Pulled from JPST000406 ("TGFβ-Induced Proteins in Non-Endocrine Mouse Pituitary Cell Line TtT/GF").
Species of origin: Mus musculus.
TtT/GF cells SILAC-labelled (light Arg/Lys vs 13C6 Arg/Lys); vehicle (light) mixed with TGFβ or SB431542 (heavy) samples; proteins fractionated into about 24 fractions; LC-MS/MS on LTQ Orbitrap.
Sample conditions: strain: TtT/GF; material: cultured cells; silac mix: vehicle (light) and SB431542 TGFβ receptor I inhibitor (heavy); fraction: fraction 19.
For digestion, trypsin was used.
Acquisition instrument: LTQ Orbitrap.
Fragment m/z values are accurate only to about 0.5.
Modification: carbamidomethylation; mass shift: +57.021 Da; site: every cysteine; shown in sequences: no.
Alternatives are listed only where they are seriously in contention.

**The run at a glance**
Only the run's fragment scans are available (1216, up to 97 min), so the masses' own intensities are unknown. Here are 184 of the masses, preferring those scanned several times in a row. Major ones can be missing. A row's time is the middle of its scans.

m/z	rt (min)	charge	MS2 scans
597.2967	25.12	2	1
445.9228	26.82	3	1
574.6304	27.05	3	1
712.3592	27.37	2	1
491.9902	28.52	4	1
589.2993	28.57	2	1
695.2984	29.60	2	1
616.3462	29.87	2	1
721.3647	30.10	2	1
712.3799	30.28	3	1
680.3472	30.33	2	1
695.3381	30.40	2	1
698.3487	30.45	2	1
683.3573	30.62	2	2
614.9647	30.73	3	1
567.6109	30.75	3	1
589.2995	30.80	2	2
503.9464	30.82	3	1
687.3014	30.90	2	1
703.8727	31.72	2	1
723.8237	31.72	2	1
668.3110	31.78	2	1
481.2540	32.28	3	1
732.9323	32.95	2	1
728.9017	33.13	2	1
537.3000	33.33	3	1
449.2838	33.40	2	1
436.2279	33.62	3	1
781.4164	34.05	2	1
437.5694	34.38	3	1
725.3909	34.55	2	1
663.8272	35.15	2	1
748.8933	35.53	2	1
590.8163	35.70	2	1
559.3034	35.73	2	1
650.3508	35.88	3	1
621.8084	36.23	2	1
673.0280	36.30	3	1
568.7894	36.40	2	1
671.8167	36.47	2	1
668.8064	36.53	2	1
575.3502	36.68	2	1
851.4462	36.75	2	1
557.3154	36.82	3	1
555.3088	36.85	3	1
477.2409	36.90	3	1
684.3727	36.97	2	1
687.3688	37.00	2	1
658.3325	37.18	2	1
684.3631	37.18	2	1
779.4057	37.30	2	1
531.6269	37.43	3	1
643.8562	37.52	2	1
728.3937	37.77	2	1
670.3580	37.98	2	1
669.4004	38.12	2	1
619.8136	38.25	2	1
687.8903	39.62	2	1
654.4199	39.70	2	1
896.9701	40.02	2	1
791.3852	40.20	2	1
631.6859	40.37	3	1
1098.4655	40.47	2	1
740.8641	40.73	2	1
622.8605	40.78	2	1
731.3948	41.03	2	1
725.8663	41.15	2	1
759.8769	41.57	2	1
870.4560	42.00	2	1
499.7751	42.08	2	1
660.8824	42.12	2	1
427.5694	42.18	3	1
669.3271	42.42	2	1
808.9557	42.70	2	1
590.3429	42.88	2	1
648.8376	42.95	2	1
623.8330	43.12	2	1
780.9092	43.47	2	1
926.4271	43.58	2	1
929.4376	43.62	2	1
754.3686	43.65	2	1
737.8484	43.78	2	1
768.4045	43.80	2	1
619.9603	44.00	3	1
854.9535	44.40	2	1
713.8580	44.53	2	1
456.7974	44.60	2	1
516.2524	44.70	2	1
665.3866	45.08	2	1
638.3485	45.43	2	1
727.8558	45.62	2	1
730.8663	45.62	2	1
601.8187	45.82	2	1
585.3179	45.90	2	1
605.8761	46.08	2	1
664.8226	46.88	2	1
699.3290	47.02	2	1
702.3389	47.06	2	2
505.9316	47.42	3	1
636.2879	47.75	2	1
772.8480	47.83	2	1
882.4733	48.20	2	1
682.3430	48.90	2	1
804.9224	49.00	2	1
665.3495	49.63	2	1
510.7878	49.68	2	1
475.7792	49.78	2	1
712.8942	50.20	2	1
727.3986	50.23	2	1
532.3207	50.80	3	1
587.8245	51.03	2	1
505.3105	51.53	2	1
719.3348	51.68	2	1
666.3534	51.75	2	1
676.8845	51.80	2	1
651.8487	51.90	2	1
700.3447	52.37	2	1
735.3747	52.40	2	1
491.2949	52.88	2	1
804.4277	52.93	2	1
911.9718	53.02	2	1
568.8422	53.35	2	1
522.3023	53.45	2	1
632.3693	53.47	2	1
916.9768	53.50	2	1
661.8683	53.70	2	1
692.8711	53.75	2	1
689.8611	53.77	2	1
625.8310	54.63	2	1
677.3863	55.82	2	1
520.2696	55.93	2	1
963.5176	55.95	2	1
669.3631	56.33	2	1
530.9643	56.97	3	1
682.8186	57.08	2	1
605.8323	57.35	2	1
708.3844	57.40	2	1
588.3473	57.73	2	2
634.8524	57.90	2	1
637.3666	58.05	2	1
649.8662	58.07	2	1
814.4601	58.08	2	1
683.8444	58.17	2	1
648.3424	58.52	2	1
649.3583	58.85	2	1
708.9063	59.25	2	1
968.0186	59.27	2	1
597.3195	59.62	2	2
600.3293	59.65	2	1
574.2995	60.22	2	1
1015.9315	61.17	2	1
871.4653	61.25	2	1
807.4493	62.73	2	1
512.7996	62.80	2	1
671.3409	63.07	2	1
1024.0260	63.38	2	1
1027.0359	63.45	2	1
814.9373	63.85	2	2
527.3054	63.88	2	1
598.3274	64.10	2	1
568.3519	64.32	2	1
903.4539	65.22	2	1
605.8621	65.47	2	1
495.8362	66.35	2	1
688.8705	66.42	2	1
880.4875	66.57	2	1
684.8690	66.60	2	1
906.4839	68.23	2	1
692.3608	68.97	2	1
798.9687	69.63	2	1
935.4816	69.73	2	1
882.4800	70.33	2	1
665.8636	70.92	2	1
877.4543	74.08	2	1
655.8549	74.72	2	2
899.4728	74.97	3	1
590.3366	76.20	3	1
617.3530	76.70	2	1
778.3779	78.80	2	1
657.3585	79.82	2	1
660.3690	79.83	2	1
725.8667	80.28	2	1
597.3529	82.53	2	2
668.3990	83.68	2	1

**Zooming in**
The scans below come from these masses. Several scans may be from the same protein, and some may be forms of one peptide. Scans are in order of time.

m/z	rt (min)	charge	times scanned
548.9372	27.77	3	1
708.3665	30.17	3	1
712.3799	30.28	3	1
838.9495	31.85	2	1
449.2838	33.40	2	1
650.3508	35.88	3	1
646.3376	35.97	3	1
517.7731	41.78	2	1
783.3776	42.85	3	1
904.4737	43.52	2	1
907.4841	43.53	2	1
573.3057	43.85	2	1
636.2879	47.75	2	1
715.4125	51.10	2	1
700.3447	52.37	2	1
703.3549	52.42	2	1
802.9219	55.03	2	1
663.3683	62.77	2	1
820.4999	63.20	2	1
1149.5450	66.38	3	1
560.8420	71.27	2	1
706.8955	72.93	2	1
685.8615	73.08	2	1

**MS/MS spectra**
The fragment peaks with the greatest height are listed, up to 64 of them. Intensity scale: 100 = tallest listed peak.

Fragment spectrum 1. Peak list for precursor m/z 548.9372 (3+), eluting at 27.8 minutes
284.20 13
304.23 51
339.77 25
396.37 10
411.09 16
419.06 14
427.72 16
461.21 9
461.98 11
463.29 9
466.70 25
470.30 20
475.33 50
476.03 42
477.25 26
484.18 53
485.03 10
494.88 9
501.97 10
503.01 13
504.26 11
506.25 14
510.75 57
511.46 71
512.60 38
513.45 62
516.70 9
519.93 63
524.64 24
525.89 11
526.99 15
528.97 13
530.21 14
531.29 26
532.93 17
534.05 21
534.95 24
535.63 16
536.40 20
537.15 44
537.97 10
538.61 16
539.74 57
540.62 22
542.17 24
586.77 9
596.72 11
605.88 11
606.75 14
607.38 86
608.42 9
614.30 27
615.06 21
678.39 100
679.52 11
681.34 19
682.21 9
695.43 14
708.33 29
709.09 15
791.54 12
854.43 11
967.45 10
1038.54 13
First choice: NNIHCNTIAPNAGSR[Label:13C(6)]
Estimated probability: 99%
Other possibilities: none close
Annotated peaks: y6++ at 304.23, y7++ at 339.77, y4+ or y8++ at 396.37, b7++ at 427.72, b4-H2O+ at 461.21, b8-H2O++ at 475.33, b8++ at 484.18, b9++ at 519.93, y6+ at 607.38, y6+ isotope at 608.42, y7+ at 678.39, y7+ isotope at 679.52, y8+ at 791.54, b7+ at 854.43, b8+ at 967.45, b9+ at 1038.54

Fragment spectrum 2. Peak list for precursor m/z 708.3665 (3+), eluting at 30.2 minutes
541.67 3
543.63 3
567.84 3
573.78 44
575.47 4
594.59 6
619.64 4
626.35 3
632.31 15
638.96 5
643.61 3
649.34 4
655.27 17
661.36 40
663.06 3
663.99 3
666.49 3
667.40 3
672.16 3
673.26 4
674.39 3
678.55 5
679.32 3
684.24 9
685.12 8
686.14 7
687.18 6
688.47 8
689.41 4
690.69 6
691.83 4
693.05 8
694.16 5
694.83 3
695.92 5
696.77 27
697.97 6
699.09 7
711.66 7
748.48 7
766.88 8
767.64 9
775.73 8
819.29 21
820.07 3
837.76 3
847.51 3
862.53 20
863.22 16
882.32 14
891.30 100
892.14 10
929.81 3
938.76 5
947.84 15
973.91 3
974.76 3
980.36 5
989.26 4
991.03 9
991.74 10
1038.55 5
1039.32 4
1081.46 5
First choice: AASLGSSQPSRPHVGEAATATK
Estimated probability: 99%
Other possibilities: none close
Annotated peaks: y19+++ at 632.31, y20+++ at 661.36, b8-H2O+ at 684.24, y8+ at 748.48, y15++ at 775.73, y16++ at 819.29, y9+ at 847.51, y17++ at 862.53, y18++ at 891.30, y19++ at 947.84, y20++ at 991.03

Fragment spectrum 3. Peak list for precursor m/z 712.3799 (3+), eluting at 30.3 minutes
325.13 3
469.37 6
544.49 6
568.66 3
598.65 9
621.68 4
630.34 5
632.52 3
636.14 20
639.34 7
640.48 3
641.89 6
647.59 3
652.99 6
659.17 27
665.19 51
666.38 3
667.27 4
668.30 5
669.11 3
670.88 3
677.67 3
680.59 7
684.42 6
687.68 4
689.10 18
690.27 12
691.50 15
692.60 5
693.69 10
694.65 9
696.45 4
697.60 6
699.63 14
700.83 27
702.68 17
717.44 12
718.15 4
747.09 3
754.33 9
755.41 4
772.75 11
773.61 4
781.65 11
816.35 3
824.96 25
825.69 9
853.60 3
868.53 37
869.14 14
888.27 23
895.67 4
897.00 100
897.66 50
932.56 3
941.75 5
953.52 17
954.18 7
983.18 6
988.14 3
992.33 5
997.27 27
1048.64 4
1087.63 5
Compared with scan 2, the neutral mass is about 12.04 Da heavier. Shifted by that mass, divided by the ion's charge: that scan's y15++ to 781.65, y16++ to 824.96, y17++ to 868.53, y18++ to 897.00, y19++ to 953.52.
First choice: AASLGSSQPSR[Label:13C(6)]PHVGEAATATK[Label:13C(6)]
Estimated probability: 99%
Other possibilities: none close
Annotated peaks: y18+++ or b19-H2O+++ at 598.65, y19+++ at 636.14, b13++ at 641.89, y20+++ at 665.19, b8-H2O+ at 684.42, b14++ at 691.50, y14++ at 717.44, y8+ at 754.33, y8+ isotope at 755.41, y15++ at 781.65, y16++ at 824.96, y9+ at 853.60, y17++ at 868.53, y18++ at 897.00, y19++ at 953.52, y20++ at 997.27, b11+ at 1048.64, y11+ at 1087.63

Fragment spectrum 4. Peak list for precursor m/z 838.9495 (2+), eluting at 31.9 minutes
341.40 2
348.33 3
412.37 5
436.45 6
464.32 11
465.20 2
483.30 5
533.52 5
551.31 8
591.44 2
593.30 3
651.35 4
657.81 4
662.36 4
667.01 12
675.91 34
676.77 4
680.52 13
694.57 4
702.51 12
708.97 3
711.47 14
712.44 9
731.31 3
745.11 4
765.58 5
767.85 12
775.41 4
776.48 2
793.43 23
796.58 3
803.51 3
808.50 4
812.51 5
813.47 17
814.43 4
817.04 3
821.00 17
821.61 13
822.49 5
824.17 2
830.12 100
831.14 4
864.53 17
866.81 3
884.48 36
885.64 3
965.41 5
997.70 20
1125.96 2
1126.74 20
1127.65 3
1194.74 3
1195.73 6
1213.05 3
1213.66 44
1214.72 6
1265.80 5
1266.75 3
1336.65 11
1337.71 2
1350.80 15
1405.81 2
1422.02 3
First choice: AALAHSEIATTQAASTK[Label:13C(6)]
Estimated probability: 99%
Other possibilities: none close
Annotated peaks: y3+ at 341.40, y4+ at 412.37, a5+ at 436.45, b5+ at 464.32, b5+ isotope at 465.20, y5+ at 483.30, b6+ at 551.31, y6-H2O+ at 593.30, b7-H2O+ at 662.36, y13-H2O++ at 667.01, y13++ at 675.91, b7+ at 680.52, y14-H2O++ at 702.51, y14++ at 711.47, y7+ at 712.44, y15++ at 767.85, b8-H2O+ at 775.41, b8-H2O+ isotope at 776.48, b8+ at 793.43, y16++ at 803.51, y8+ at 813.47, y8+ isotope at 814.43, precursor-H2O++ at 830.12, b9+ at 864.53, y9+ at 884.48, y9+ isotope at 885.64, b10+ at 965.41, y10+ at 997.70, y11+ at 1126.74, y11+ isotope at 1127.65, b12+ at 1194.74, y12-H2O+ at 1195.73, y12+ at 1213.66, y12+ isotope at 1214.72, b13+ at 1265.80, b13+ isotope at 1266.75, b14+ at 1336.65, b14+ isotope at 1337.71, y13+ at 1350.80, b15-H2O+ at 1405.81

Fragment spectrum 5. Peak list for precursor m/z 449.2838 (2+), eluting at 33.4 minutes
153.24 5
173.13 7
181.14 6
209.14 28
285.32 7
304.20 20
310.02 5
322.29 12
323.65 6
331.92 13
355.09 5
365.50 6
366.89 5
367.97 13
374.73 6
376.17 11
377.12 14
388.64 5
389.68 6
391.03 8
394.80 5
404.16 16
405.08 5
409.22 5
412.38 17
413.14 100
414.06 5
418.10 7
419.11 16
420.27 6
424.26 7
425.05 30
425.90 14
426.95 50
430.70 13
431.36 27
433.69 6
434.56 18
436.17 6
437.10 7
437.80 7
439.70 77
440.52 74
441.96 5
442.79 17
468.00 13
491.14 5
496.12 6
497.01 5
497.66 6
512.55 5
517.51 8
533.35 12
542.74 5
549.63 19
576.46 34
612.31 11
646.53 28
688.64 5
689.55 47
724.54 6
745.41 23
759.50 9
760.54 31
First choice: HAIPNLVK[Label:13C(6)]
Estimated probability: 99%
Other possibilities: none close
Annotated peaks: y1+ at 153.24, a2+ at 181.14, b2+ at 209.14, b3-H2O+ at 304.20, b3+ at 322.29, y3+ at 365.50, b4+ at 419.11, b4+ isotope at 420.27, b5+ at 533.35, y5+ at 576.46, b6+ at 646.53, y6+ at 689.55, b7+ at 745.41, y7+ at 760.54

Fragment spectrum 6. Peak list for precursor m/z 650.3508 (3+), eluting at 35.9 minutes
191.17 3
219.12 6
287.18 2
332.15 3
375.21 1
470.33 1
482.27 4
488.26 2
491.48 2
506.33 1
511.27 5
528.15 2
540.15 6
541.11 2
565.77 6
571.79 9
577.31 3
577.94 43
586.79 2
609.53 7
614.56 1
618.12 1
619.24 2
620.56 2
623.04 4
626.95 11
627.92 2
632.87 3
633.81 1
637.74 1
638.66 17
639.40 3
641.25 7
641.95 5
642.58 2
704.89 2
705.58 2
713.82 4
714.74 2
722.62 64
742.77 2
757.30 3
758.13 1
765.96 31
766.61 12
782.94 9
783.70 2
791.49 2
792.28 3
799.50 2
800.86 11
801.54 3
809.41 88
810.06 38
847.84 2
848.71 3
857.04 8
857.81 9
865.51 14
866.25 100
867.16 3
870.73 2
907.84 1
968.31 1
First choice: AFLSSPEHVNR[Label:13C(6)]PINGNGK[Label:13C(6)]
Estimated probability: 99%
Other possibilities: none close
Annotated peaks: b2+ at 219.12, b3+ at 332.15, y9++ at 491.48, y16-H2O+++ at 571.79, y16+++ at 577.94, y11++ at 609.53, b11++ at 623.04, y17+++ at 626.95, y13++ at 722.62, y14++ at 765.96, y15-H2O++ or y15-NH3++ at 800.86, y15++ at 809.41, y16++ at 866.25

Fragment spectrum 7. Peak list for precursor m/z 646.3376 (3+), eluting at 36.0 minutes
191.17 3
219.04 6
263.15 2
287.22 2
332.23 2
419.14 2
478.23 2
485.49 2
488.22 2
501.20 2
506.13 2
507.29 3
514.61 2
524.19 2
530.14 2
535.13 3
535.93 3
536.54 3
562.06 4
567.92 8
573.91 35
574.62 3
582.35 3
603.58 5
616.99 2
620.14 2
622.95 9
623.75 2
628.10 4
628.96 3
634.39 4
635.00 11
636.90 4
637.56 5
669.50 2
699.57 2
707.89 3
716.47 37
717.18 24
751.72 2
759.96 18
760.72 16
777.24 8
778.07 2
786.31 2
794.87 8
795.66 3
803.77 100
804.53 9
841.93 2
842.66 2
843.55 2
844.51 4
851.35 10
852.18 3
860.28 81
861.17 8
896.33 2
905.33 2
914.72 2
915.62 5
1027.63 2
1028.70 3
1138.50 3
Against scan 6, this peptide measures about 12.04 Da lighter. Shared peaks include that scan's b2+ and b3+. Shifted by that mass, divided by the ion's charge: that scan's y13++ to 716.47, y14++ to 759.96, y15++ to 803.77, y16++ to 860.28, y16+++ to 573.91.
First choice: AFLSSPEHVNRPINGNGK
Estimated probability: 99%
Other possibilities: none close
Annotated peaks: a2+ at 191.17, b2+ at 219.04, b3+ at 332.23, y16+++ at 573.91, y17+++ at 622.95, y7+ at 699.57, y13++ at 716.47, y14++ at 759.96, y15++ at 803.77, y16++ at 860.28

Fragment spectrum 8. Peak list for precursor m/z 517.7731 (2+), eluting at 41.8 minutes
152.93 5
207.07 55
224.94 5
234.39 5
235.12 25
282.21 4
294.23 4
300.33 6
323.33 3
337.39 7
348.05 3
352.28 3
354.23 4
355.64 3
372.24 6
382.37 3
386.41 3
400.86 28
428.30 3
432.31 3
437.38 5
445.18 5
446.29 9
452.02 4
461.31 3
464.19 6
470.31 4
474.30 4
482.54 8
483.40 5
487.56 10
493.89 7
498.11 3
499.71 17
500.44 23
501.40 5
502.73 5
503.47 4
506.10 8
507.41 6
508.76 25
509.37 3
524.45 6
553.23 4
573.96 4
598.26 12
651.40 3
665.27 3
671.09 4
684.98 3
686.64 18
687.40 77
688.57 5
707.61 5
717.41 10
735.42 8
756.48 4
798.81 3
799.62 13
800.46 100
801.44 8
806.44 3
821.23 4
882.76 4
First choice: SFLYSHFK[Label:13C(6)]
Estimated probability: 99%
Other possibilities: none close
Annotated peaks: a2+ at 207.07, b2+ at 235.12, y2-H2O+ at 282.21, y2+ at 300.33, y6++ at 400.86, y3+ at 437.38, y7++ at 474.30, precursor-H2O++ at 508.76, b5+ at 598.26, y5+ at 687.40, y5+ isotope at 688.57, b6-H2O+ at 717.41, b6+ at 735.42, y6+ at 800.46, y6+ isotope at 801.44

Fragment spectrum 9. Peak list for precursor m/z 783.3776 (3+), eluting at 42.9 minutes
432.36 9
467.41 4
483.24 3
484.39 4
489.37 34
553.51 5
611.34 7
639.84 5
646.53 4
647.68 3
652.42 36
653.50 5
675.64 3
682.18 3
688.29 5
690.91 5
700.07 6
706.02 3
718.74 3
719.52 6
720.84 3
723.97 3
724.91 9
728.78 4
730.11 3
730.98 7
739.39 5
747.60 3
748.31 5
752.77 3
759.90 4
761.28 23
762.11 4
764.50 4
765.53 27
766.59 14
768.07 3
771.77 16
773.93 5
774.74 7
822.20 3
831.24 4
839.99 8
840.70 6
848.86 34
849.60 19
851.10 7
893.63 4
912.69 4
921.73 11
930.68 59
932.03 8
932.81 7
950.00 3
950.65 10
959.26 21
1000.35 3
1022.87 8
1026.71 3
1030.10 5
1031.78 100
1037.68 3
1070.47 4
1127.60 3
First choice: SAQPSPHYMAGPSSGQIYGPGPR[Label:13C(6)]
Estimated probability: 99%
Other possibilities: none close
Annotated peaks: y4+ at 432.36, y5+ at 489.37, y6+ at 652.42, y6+ isotope at 653.50, y7+ at 765.53, y7+ isotope at 766.59, b17-H2O++ at 839.99, b17++ at 848.86, y8+ at 893.63, b18-H2O++ at 921.73, b18++ at 930.68, y9+ at 950.65, b19++ at 959.26, y20++ at 1031.78, y10+ at 1037.68, b10+ at 1070.47, b11+ at 1127.60

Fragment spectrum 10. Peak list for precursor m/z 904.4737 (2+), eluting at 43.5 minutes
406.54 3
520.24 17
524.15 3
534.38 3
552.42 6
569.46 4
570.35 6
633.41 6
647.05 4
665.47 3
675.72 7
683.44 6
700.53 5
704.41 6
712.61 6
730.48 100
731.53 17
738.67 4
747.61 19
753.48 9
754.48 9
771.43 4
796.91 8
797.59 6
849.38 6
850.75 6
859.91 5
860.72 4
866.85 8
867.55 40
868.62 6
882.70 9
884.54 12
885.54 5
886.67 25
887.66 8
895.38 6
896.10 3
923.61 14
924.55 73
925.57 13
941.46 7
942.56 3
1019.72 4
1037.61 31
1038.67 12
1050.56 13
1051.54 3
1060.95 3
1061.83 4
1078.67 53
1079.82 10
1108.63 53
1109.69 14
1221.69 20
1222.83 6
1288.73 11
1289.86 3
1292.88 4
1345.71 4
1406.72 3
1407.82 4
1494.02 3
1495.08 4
First choice: TNVSGGAIALGHPLGGSGSR
Estimated probability: 99%
Other possibilities: none close
Annotated peaks: y6+ at 520.24, b7-H2O+ at 569.46, b7-NH3+ at 570.35, y7+ at 633.41, y14++ at 647.05, b8-NH3+ at 683.44, b8+ at 700.53, y8+ at 730.48, y8+ isotope at 731.53, y17++ at 747.61, b9-H2O+ at 753.48, b9-NH3+ at 754.48, b9+ at 771.43, y9+ at 867.55, y9+ isotope at 868.62, b10+ at 884.54, b10+ isotope at 885.54, b11-H2O+ at 923.61, y10+ at 924.55, y10+ isotope at 925.57, b11+ at 941.46, b11+ isotope at 942.56, y11-H2O+ at 1019.72, y11+ at 1037.61, y11+ isotope at 1038.67, a12+ at 1050.56, b12+ at 1078.67, b12+ isotope at 1079.82, y12+ at 1108.63, y12+ isotope at 1109.69, y13+ at 1221.69, y13+ isotope at 1222.83, b14+ at 1288.73, b14+ isotope at 1289.86, y14+ at 1292.88, b15+ at 1345.71, y16+ at 1406.72

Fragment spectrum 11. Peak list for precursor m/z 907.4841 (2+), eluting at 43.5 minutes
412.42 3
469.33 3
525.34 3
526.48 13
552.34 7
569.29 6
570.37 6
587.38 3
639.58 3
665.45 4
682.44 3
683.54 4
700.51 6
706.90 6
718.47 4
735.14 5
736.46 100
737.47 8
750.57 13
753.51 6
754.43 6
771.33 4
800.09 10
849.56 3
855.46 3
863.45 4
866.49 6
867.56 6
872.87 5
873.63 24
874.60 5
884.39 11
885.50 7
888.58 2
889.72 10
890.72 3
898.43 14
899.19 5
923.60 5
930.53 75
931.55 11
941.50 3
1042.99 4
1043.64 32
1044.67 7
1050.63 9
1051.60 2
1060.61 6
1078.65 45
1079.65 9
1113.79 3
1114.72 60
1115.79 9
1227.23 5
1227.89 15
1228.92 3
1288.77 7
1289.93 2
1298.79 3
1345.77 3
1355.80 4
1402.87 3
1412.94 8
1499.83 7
Compared with scan 10, this peptide measures about 6.02 Da heavier. Recurring here: that scan's b8+, b9+, b10+, b11+, b12+, b14+ and b15+. Moved by the same mass: that scan's y6+ to 526.48, y7+ to 639.58, y8+ to 736.46, y9+ to 873.63, y10+ to 930.53.
First choice: TNVSGGAIALGHPLGGSGSR[Label:13C(6)]
Estimated probability: 99%
Other possibilities: none close
Annotated peaks: y4+ at 412.42, y5+ at 469.33, y6+ at 526.48, b7-H2O+ at 569.29, b7-NH3+ at 570.37, b7+ at 587.38, y7+ at 639.58, b8-H2O+ at 682.44, b8-NH3+ at 683.54, b8+ at 700.51, y8-H2O+ at 718.47, y8+ at 736.46, y8+ isotope at 737.47, y17++ at 750.57, b9-H2O+ at 753.51, b9-NH3+ at 754.43, b9+ at 771.33, y18++ at 800.09, y9-H2O+ at 855.46, b10-H2O+ at 866.49, y9+ at 873.63, y9+ isotope at 874.60, b10+ at 884.39, b10+ isotope at 885.50, precursor-H2O++ at 898.43, b11-H2O+ at 923.60, y10+ at 930.53, y10+ isotope at 931.55, b11+ at 941.50, y11+ at 1043.64, y11+ isotope at 1044.67, a12+ at 1050.63, b12-H2O+ at 1060.61, b12+ at 1078.65, b12+ isotope at 1079.65, y12+ at 1114.72, y12+ isotope at 1115.79, y13+ at 1227.89, y13+ isotope at 1228.92, b14+ at 1288.77, b14+ isotope at 1289.93, y14+ at 1298.79, b15+ at 1345.77, y15+ at 1355.80, b16+ at 1402.87, y16+ at 1412.94, y17+ at 1499.83

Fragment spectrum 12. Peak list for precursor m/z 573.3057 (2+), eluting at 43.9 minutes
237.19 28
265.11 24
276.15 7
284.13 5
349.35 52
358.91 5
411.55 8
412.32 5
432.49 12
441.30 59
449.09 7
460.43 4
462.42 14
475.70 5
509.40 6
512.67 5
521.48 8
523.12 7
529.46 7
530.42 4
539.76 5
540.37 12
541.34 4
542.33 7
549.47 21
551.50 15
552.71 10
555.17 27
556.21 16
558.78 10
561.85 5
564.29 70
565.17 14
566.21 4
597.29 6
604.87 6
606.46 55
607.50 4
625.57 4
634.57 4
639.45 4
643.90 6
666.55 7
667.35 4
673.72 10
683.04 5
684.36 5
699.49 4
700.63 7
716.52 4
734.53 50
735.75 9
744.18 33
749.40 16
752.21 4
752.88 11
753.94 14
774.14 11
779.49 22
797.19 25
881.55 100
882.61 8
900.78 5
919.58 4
First choice: TYFQGSLPAR[Label:13C(6)]
Estimated probability: 99%
Other possibilities: none close
Annotated peaks: a2+ at 237.19, b2+ at 265.11, y3+ at 349.35, b3+ at 412.32, y8-H2O++ at 432.49, y8++ at 441.30, y4+ at 462.42, b4+ at 540.37, b4+ isotope at 541.34, y5+ at 549.47, precursor-H2O++ at 564.29, b5+ at 597.29, y6+ at 606.46, y6+ isotope at 607.50, b6+ at 684.36, y7-H2O+ at 716.52, y7+ at 734.53, b7-H2O+ at 779.49, y8+ at 881.55, y8+ isotope at 882.61

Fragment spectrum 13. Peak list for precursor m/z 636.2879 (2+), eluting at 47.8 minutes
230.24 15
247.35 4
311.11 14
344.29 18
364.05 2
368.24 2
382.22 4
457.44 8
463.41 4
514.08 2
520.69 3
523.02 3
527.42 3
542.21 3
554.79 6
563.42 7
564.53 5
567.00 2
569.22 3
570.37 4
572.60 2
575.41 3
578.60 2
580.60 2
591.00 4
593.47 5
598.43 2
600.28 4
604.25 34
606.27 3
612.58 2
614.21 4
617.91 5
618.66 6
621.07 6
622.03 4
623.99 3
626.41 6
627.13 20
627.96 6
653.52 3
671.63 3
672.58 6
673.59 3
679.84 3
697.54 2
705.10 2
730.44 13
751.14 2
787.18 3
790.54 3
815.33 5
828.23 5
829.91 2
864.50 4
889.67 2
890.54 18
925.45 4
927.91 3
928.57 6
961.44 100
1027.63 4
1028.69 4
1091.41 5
First choice: YM[Oxidation]ACCLLYR[Label:13C(6)]
Estimated probability: 99%
Other possibilities: none close
Annotated peaks: b2+ at 311.11, y2+ at 344.29, b3-H2O+ at 364.05, b3+ at 382.22, y3+ at 457.44, b4+ at 542.21, y4+ at 570.37, precursor-H2O++ at 627.13, y5+ at 730.44, b6+ at 815.33, y6+ at 890.54, b7+ at 928.57, y7+ at 961.44

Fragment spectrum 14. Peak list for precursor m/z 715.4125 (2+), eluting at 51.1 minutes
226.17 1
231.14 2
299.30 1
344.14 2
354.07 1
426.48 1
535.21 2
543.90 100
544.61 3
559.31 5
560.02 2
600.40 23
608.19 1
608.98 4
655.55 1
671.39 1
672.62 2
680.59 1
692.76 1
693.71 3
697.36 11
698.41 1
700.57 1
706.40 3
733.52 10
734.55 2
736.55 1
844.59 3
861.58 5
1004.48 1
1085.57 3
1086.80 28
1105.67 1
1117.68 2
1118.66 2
First choice: MVIPQQPPLTATK[Label:13C(6)]
Estimated probability: 99%
Other possibilities: none close
Annotated peaks: b2+ at 231.14, b3+ at 344.14, y10++ at 543.90, y11++ at 600.40, b6+ at 697.36, b6+ isotope at 698.41, precursor-H2O++ at 706.40, y7+ at 733.52, y7+ isotope at 734.55, y8-NH3+ at 844.59, y8+ at 861.58, y10+ at 1086.80, b10+ at 1105.67

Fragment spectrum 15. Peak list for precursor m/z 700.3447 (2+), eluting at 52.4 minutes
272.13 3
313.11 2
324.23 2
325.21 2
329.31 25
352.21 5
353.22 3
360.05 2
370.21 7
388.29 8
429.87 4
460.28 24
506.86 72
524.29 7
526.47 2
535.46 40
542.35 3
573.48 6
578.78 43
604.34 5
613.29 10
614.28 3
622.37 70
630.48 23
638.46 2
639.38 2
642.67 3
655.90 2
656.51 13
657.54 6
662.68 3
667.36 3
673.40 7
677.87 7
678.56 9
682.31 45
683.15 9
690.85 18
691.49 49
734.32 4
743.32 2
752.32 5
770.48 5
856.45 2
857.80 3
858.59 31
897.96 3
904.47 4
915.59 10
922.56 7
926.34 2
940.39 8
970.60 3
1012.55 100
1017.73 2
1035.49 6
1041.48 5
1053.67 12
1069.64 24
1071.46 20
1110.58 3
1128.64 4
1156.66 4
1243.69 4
First choice: GVSSGPGPMGLMGPR
Estimated probability: 99%
Other possibilities: none close
Annotated peaks: y2+ at 272.13, y3+ at 329.31, b5-H2O+ at 370.21, b5+ at 388.29, y8++ at 429.87, y4+ at 460.28, y10++ at 506.86, b7-H2O+ at 524.29, y11++ at 535.46, b7+ at 542.35, y5+ at 573.48, y12++ at 578.78, y13++ at 622.37, y6+ at 630.48, b8+ at 639.38, precursor-H2O++ at 691.49, b9+ at 770.48, y8+ at 858.59, y9+ at 915.59, b11-H2O+ at 922.56, y10+ at 1012.55, b12-H2O+ at 1053.67, y11+ at 1069.64, b12+ at 1071.46, b13-H2O+ at 1110.58, b13+ at 1128.64, y12+ at 1156.66, y13+ at 1243.69

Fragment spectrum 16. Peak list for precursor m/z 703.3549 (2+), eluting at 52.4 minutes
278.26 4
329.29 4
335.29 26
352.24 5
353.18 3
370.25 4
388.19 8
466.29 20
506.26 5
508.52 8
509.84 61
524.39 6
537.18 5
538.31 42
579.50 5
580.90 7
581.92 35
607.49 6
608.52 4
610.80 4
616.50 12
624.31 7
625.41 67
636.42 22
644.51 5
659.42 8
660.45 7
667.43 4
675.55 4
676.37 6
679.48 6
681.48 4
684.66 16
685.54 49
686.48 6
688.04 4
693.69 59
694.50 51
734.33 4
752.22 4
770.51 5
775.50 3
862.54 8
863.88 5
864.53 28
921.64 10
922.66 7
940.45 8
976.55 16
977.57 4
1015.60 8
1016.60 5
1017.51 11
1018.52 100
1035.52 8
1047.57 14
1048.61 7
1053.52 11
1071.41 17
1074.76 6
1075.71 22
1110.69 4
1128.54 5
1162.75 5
Relative to scan 15, this peptide measures about 6.02 Da heavier. Shared peaks include that scan's b5+, b9+, b12+ and b13+. Shifted by that mass: scan 15's y2+ to 278.26, y3+ to 335.29, y4+ to 466.29, y5+ to 579.50, y6+ to 636.42.
First choice: GVSSGPGPMGLMGPR[Label:13C(6)]
Estimated probability: 99%
Other possibilities: none close
Annotated peaks: y2+ at 278.26, y3+ at 335.29, b5-H2O+ at 370.25, b5+ at 388.19, y4+ at 466.29, y10++ at 509.84, b7-H2O+ at 524.39, y11++ at 538.31, y5+ at 579.50, y12++ at 581.92, y13-H2O++ at 616.50, y13++ at 625.41, y6+ at 636.42, b9+ at 770.51, y8+ at 864.53, y9+ at 921.64, y9+ isotope at 922.66, b11+ at 940.45, y10+ at 1018.52, b12-H2O+ at 1053.52, b12+ at 1071.41, y11+ at 1075.71, b13-H2O+ at 1110.69, b13+ at 1128.54, y12+ at 1162.75

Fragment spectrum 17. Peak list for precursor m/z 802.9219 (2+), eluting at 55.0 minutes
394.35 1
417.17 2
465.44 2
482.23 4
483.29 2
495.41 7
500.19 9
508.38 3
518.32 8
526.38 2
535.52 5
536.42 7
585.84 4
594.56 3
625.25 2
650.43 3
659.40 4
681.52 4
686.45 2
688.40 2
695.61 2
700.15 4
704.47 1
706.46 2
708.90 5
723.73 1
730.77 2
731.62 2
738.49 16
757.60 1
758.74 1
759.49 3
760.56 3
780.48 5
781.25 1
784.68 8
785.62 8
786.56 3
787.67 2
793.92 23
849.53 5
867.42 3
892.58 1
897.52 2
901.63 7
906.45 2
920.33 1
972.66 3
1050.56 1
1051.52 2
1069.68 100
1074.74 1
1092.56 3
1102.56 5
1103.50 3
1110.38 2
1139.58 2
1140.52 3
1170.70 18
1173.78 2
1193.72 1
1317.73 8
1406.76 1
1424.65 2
First choice: TSVFTPAYGSVTNVR[Label:13C(6)]
Estimated probability: 99%
Other possibilities: none close
Annotated peaks: y3+ at 394.35, y4+ at 495.41, a5+ at 508.38, b5-H2O+ at 518.32, y10++ at 535.52, b5+ at 536.42, y11++ at 585.84, y5+ at 594.56, y12-H2O++ at 650.43, y12++ at 659.40, y6+ at 681.52, b7-H2O+ at 686.45, b7+ at 704.47, y13++ at 708.90, y7+ at 738.49, precursor-H2O++ at 793.92, b8-H2O+ at 849.53, b8+ at 867.42, y8+ at 901.63, y9+ at 972.66, y10+ at 1069.68, b11-H2O+ at 1092.56, y11+ at 1170.70, b12-H2O+ at 1193.72, y12+ at 1317.73, b14+ at 1424.65

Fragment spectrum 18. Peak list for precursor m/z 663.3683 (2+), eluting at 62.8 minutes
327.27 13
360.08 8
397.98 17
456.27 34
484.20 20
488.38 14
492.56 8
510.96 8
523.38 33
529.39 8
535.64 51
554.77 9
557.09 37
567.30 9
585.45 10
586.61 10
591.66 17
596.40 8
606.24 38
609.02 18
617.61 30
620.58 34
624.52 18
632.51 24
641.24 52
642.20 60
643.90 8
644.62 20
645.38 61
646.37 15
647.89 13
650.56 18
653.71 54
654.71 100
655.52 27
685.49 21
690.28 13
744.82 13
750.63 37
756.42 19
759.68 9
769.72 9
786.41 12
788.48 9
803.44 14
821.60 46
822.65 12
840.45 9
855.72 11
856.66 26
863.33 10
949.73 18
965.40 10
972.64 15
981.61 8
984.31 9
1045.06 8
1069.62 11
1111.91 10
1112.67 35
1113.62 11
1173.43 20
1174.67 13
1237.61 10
First choice: VNYQANIWALK[Label:13C(6)]
Estimated probability: 99%
Other possibilities: none close
Annotated peaks: b3-NH3+ at 360.08, b4-NH3+ at 488.38, y4+ at 523.38, y9++ at 557.09, precursor-H2O++ at 654.71, b6+ at 690.28, y6+ at 750.63, b7-NH3+ at 786.41, b7+ at 803.44, y7+ at 821.60, y7+ isotope at 822.65, y8+ at 949.73, y9+ at 1112.67, y9+ isotope at 1113.62

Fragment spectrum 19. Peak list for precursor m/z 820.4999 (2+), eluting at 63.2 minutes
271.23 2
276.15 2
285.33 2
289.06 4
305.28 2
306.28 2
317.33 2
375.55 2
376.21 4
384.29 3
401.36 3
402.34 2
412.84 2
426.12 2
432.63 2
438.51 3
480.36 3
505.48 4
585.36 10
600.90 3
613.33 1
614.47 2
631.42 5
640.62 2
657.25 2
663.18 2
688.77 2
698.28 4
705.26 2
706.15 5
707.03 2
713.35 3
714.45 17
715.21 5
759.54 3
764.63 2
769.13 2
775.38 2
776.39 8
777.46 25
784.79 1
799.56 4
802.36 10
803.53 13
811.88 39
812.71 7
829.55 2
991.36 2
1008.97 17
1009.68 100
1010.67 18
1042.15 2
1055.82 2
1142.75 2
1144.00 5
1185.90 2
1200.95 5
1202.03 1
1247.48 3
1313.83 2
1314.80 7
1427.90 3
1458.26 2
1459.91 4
First choice: LVINGK[Label:13C(6)]PITIFQER[Label:13C(6)]
Estimated probability: 99%
Other possibilities: none close
Annotated peaks: y3+ at 438.51, b5-NH3+ at 480.36, y8++ at 505.48, y4+ at 585.36, y10++ at 600.90, b6+ at 631.42, y5+ at 698.28, y12++ at 714.45, y6+ at 799.56, precursor-H2O++ at 811.88, y8+ at 1009.68, y8+ isotope at 1010.67, b11-NH3+ at 1185.90, y10+ at 1200.95, y10+ isotope at 1202.03, b12-NH3+ at 1313.83, y11+ at 1314.80, y12+ at 1427.90, b13+ at 1459.91

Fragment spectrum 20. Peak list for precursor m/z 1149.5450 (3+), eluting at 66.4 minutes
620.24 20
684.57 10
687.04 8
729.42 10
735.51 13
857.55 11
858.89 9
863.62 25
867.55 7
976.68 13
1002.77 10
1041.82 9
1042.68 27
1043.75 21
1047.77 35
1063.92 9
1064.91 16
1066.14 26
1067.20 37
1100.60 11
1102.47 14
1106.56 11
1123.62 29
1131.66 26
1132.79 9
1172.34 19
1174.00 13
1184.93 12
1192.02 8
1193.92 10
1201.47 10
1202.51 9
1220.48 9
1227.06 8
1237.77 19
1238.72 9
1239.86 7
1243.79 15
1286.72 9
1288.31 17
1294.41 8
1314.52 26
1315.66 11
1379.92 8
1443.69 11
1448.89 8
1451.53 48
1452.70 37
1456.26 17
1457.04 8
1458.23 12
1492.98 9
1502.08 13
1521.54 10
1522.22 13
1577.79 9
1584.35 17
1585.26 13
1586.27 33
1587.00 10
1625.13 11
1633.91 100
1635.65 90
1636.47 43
First choice: GNNSAVGSNADLTIEEDEEEEPVALQQAQQVR[Label:13C(6)]
Estimated probability: 90%
Other possibilities: none close
Annotated peaks: y6+ at 735.51, y7+ at 863.62, y8+ at 976.68, y17++ at 1002.77, y9+ at 1047.77, y18++ at 1067.20, b12+ at 1100.60, b21++ at 1102.47, y19++ at 1123.62, b13+ at 1201.47, b13+ isotope at 1202.51, y11+ at 1243.79, a14+ at 1286.72, y22++ at 1288.31, b15+ at 1443.69, b28++ at 1456.26, y13+ at 1502.08, b30++ at 1584.35, b31++ at 1633.91

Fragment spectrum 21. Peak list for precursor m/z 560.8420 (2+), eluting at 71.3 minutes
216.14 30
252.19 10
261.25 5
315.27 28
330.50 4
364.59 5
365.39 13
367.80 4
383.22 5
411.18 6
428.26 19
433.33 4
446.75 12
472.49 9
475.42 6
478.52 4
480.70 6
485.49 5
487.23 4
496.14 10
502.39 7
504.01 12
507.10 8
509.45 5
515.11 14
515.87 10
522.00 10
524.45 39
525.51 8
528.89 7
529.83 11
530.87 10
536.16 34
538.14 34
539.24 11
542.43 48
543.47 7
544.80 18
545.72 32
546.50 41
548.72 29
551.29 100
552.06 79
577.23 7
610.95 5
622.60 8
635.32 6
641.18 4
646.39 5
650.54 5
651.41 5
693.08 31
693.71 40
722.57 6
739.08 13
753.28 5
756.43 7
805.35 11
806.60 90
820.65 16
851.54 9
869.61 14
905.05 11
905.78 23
First choice: TNVIQSLLAR[Label:13C(6)]
Estimated probability: 99%
Other possibilities: none close
Annotated peaks: b2+ at 216.14, y2+ at 252.19, b3+ at 315.27, y3+ at 365.39, b4+ at 428.26, y4+ at 478.52, y6+ at 693.71, b7+ at 756.43, y7+ at 806.60, b8-H2O+ at 851.54, b8+ at 869.61, y8+ at 905.78

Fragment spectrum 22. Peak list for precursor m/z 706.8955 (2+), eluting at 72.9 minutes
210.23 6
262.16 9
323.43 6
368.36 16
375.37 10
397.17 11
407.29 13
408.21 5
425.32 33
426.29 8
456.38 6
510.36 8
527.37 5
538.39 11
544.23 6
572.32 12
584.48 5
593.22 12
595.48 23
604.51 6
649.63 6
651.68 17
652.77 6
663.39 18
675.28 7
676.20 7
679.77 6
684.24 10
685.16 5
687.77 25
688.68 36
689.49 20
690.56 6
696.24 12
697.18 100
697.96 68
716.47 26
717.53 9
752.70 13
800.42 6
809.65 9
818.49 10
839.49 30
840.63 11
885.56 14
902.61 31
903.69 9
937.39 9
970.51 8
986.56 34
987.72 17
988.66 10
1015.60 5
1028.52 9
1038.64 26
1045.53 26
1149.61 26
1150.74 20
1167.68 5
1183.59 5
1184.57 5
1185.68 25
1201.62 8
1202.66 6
First choice: NLFTQTLGLGSQK[Label:13C(6)]
Estimated probability: 99%
Other possibilities: none close
Annotated peaks: b2-H2O+ at 210.23, y3+ at 368.36, b3+ at 375.37, y4-H2O+ at 407.29, y4+ at 425.32, y4+ isotope at 426.29, y5+ at 538.39, y11-H2O++ at 584.48, y6+ at 595.48, b5+ at 604.51, b7-H2O+ at 800.42, y8+ at 809.65, b7+ at 818.49, y9+ at 937.39, b9-H2O+ at 970.51, b10-NH3+ at 1028.52, y10+ at 1038.64, b10+ at 1045.53, y11-H2O+ at 1167.68, y11+ at 1185.68

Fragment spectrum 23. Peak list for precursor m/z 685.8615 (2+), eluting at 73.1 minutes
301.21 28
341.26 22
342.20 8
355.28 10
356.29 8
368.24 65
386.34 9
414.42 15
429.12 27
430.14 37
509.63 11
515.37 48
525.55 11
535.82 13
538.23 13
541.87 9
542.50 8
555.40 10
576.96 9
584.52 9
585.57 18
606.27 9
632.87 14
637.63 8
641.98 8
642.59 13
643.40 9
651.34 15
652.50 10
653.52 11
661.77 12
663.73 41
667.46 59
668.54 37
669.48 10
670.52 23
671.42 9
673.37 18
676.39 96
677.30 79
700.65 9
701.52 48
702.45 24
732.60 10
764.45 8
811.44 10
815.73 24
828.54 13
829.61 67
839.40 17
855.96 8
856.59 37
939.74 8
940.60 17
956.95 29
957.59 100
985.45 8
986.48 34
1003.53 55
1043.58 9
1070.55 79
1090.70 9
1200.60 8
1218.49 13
First choice: SNVIQQWFSQK[Label:13C(6)]
Estimated probability: 99%
Other possibilities: none close
Annotated peaks: b3+ at 301.21, y3+ at 368.24, a4+ at 386.34, b4+ at 414.42, y4+ at 515.37, b5+ at 542.50, y9++ at 585.57, y10++ at 642.59, b6+ at 670.52, b6+ isotope at 671.42, precursor-H2O++ at 676.39, y5+ at 701.52, y5+ isotope at 702.45, y6+ at 829.61, b7-NH3+ at 839.40, b7+ at 856.59, y7+ at 957.59, b8-H2O+ at 985.45, b8+ at 1003.53, y8+ at 1070.55, b9+ at 1090.70, b10-H2O+ at 1200.60, b10+ at 1218.49

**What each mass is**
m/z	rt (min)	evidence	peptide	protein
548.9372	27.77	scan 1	NNIHCNTIAPNAGSR[Label:13C(6)]	Hsd17b4
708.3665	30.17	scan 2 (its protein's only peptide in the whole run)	AASLGSSQPSRPHVGEAATATK	Cast (rests on one peptide)
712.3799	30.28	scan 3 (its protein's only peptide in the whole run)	AASLGSSQPSR[Label:13C(6)]PHVGEAATATK[Label:13C(6)]	Cast (rests on one peptide)
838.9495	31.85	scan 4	AALAHSEIATTQAASTK[Label:13C(6)]	Plec
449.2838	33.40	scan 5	HAIPNLVK[Label:13C(6)]	Ctnnd1
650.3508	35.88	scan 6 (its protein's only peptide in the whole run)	AFLSSPEHVNR[Label:13C(6)]PINGNGK[Label:13C(6)]	Gstp1 (or a close relative) (rests on one peptide)
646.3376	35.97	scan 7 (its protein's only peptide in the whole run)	AFLSSPEHVNRPINGNGK	Gstp1 (or a close relative) (rests on one peptide)
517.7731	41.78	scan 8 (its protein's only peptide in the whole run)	SFLYSHFK[Label:13C(6)]	Lta4h (rests on one peptide)
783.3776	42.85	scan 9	SAQPSPHYMAGPSSGQIYGPGPR[Label:13C(6)]	Lpp
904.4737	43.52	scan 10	TNVSGGAIALGHPLGGSGSR	Acaa2
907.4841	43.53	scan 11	TNVSGGAIALGHPLGGSGSR[Label:13C(6)]	Acaa2
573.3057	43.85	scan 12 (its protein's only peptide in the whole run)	TYFQGSLPAR[Label:13C(6)]	Rida (rests on one peptide)
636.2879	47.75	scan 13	YM[Oxidation]ACCLLYR[Label:13C(6)]	Tuba1a (or a close relative)
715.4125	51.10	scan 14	MVIPQQPPLTATK[Label:13C(6)]	Lpp
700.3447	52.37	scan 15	GVSSGPGPMGLMGPR	Col1a2
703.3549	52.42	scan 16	GVSSGPGPMGLMGPR[Label:13C(6)]	Col1a2
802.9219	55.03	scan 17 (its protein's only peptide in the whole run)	TSVFTPAYGSVTNVR[Label:13C(6)]	Rassf2 (or a close relative) (rests on one peptide)
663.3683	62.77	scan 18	VNYQANIWALK[Label:13C(6)]	Mtap
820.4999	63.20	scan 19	LVINGK[Label:13C(6)]PITIFQER[Label:13C(6)]	Gapdh
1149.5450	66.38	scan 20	GNNSAVGSNADLTIEEDEEEEPVALQQAQQVR[Label:13C(6)]	Cavin2
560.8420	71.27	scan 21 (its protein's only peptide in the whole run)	TNVIQSLLAR[Label:13C(6)]	Sacm1l (rests on one peptide)
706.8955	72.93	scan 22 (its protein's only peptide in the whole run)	NLFTQTLGLGSQK[Label:13C(6)]	Sirt2 (rests on one peptide)
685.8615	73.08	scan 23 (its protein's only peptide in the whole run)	SNVIQQWFSQK[Label:13C(6)]	Cd109 (rests on one peptide)

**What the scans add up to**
- Scans 9 and 14: 2 peptides of Lipoma-preferred partner homolog (Lpp, Q8BFW7). These scans cover residues 165-177 and 228-250 of its 613 residues.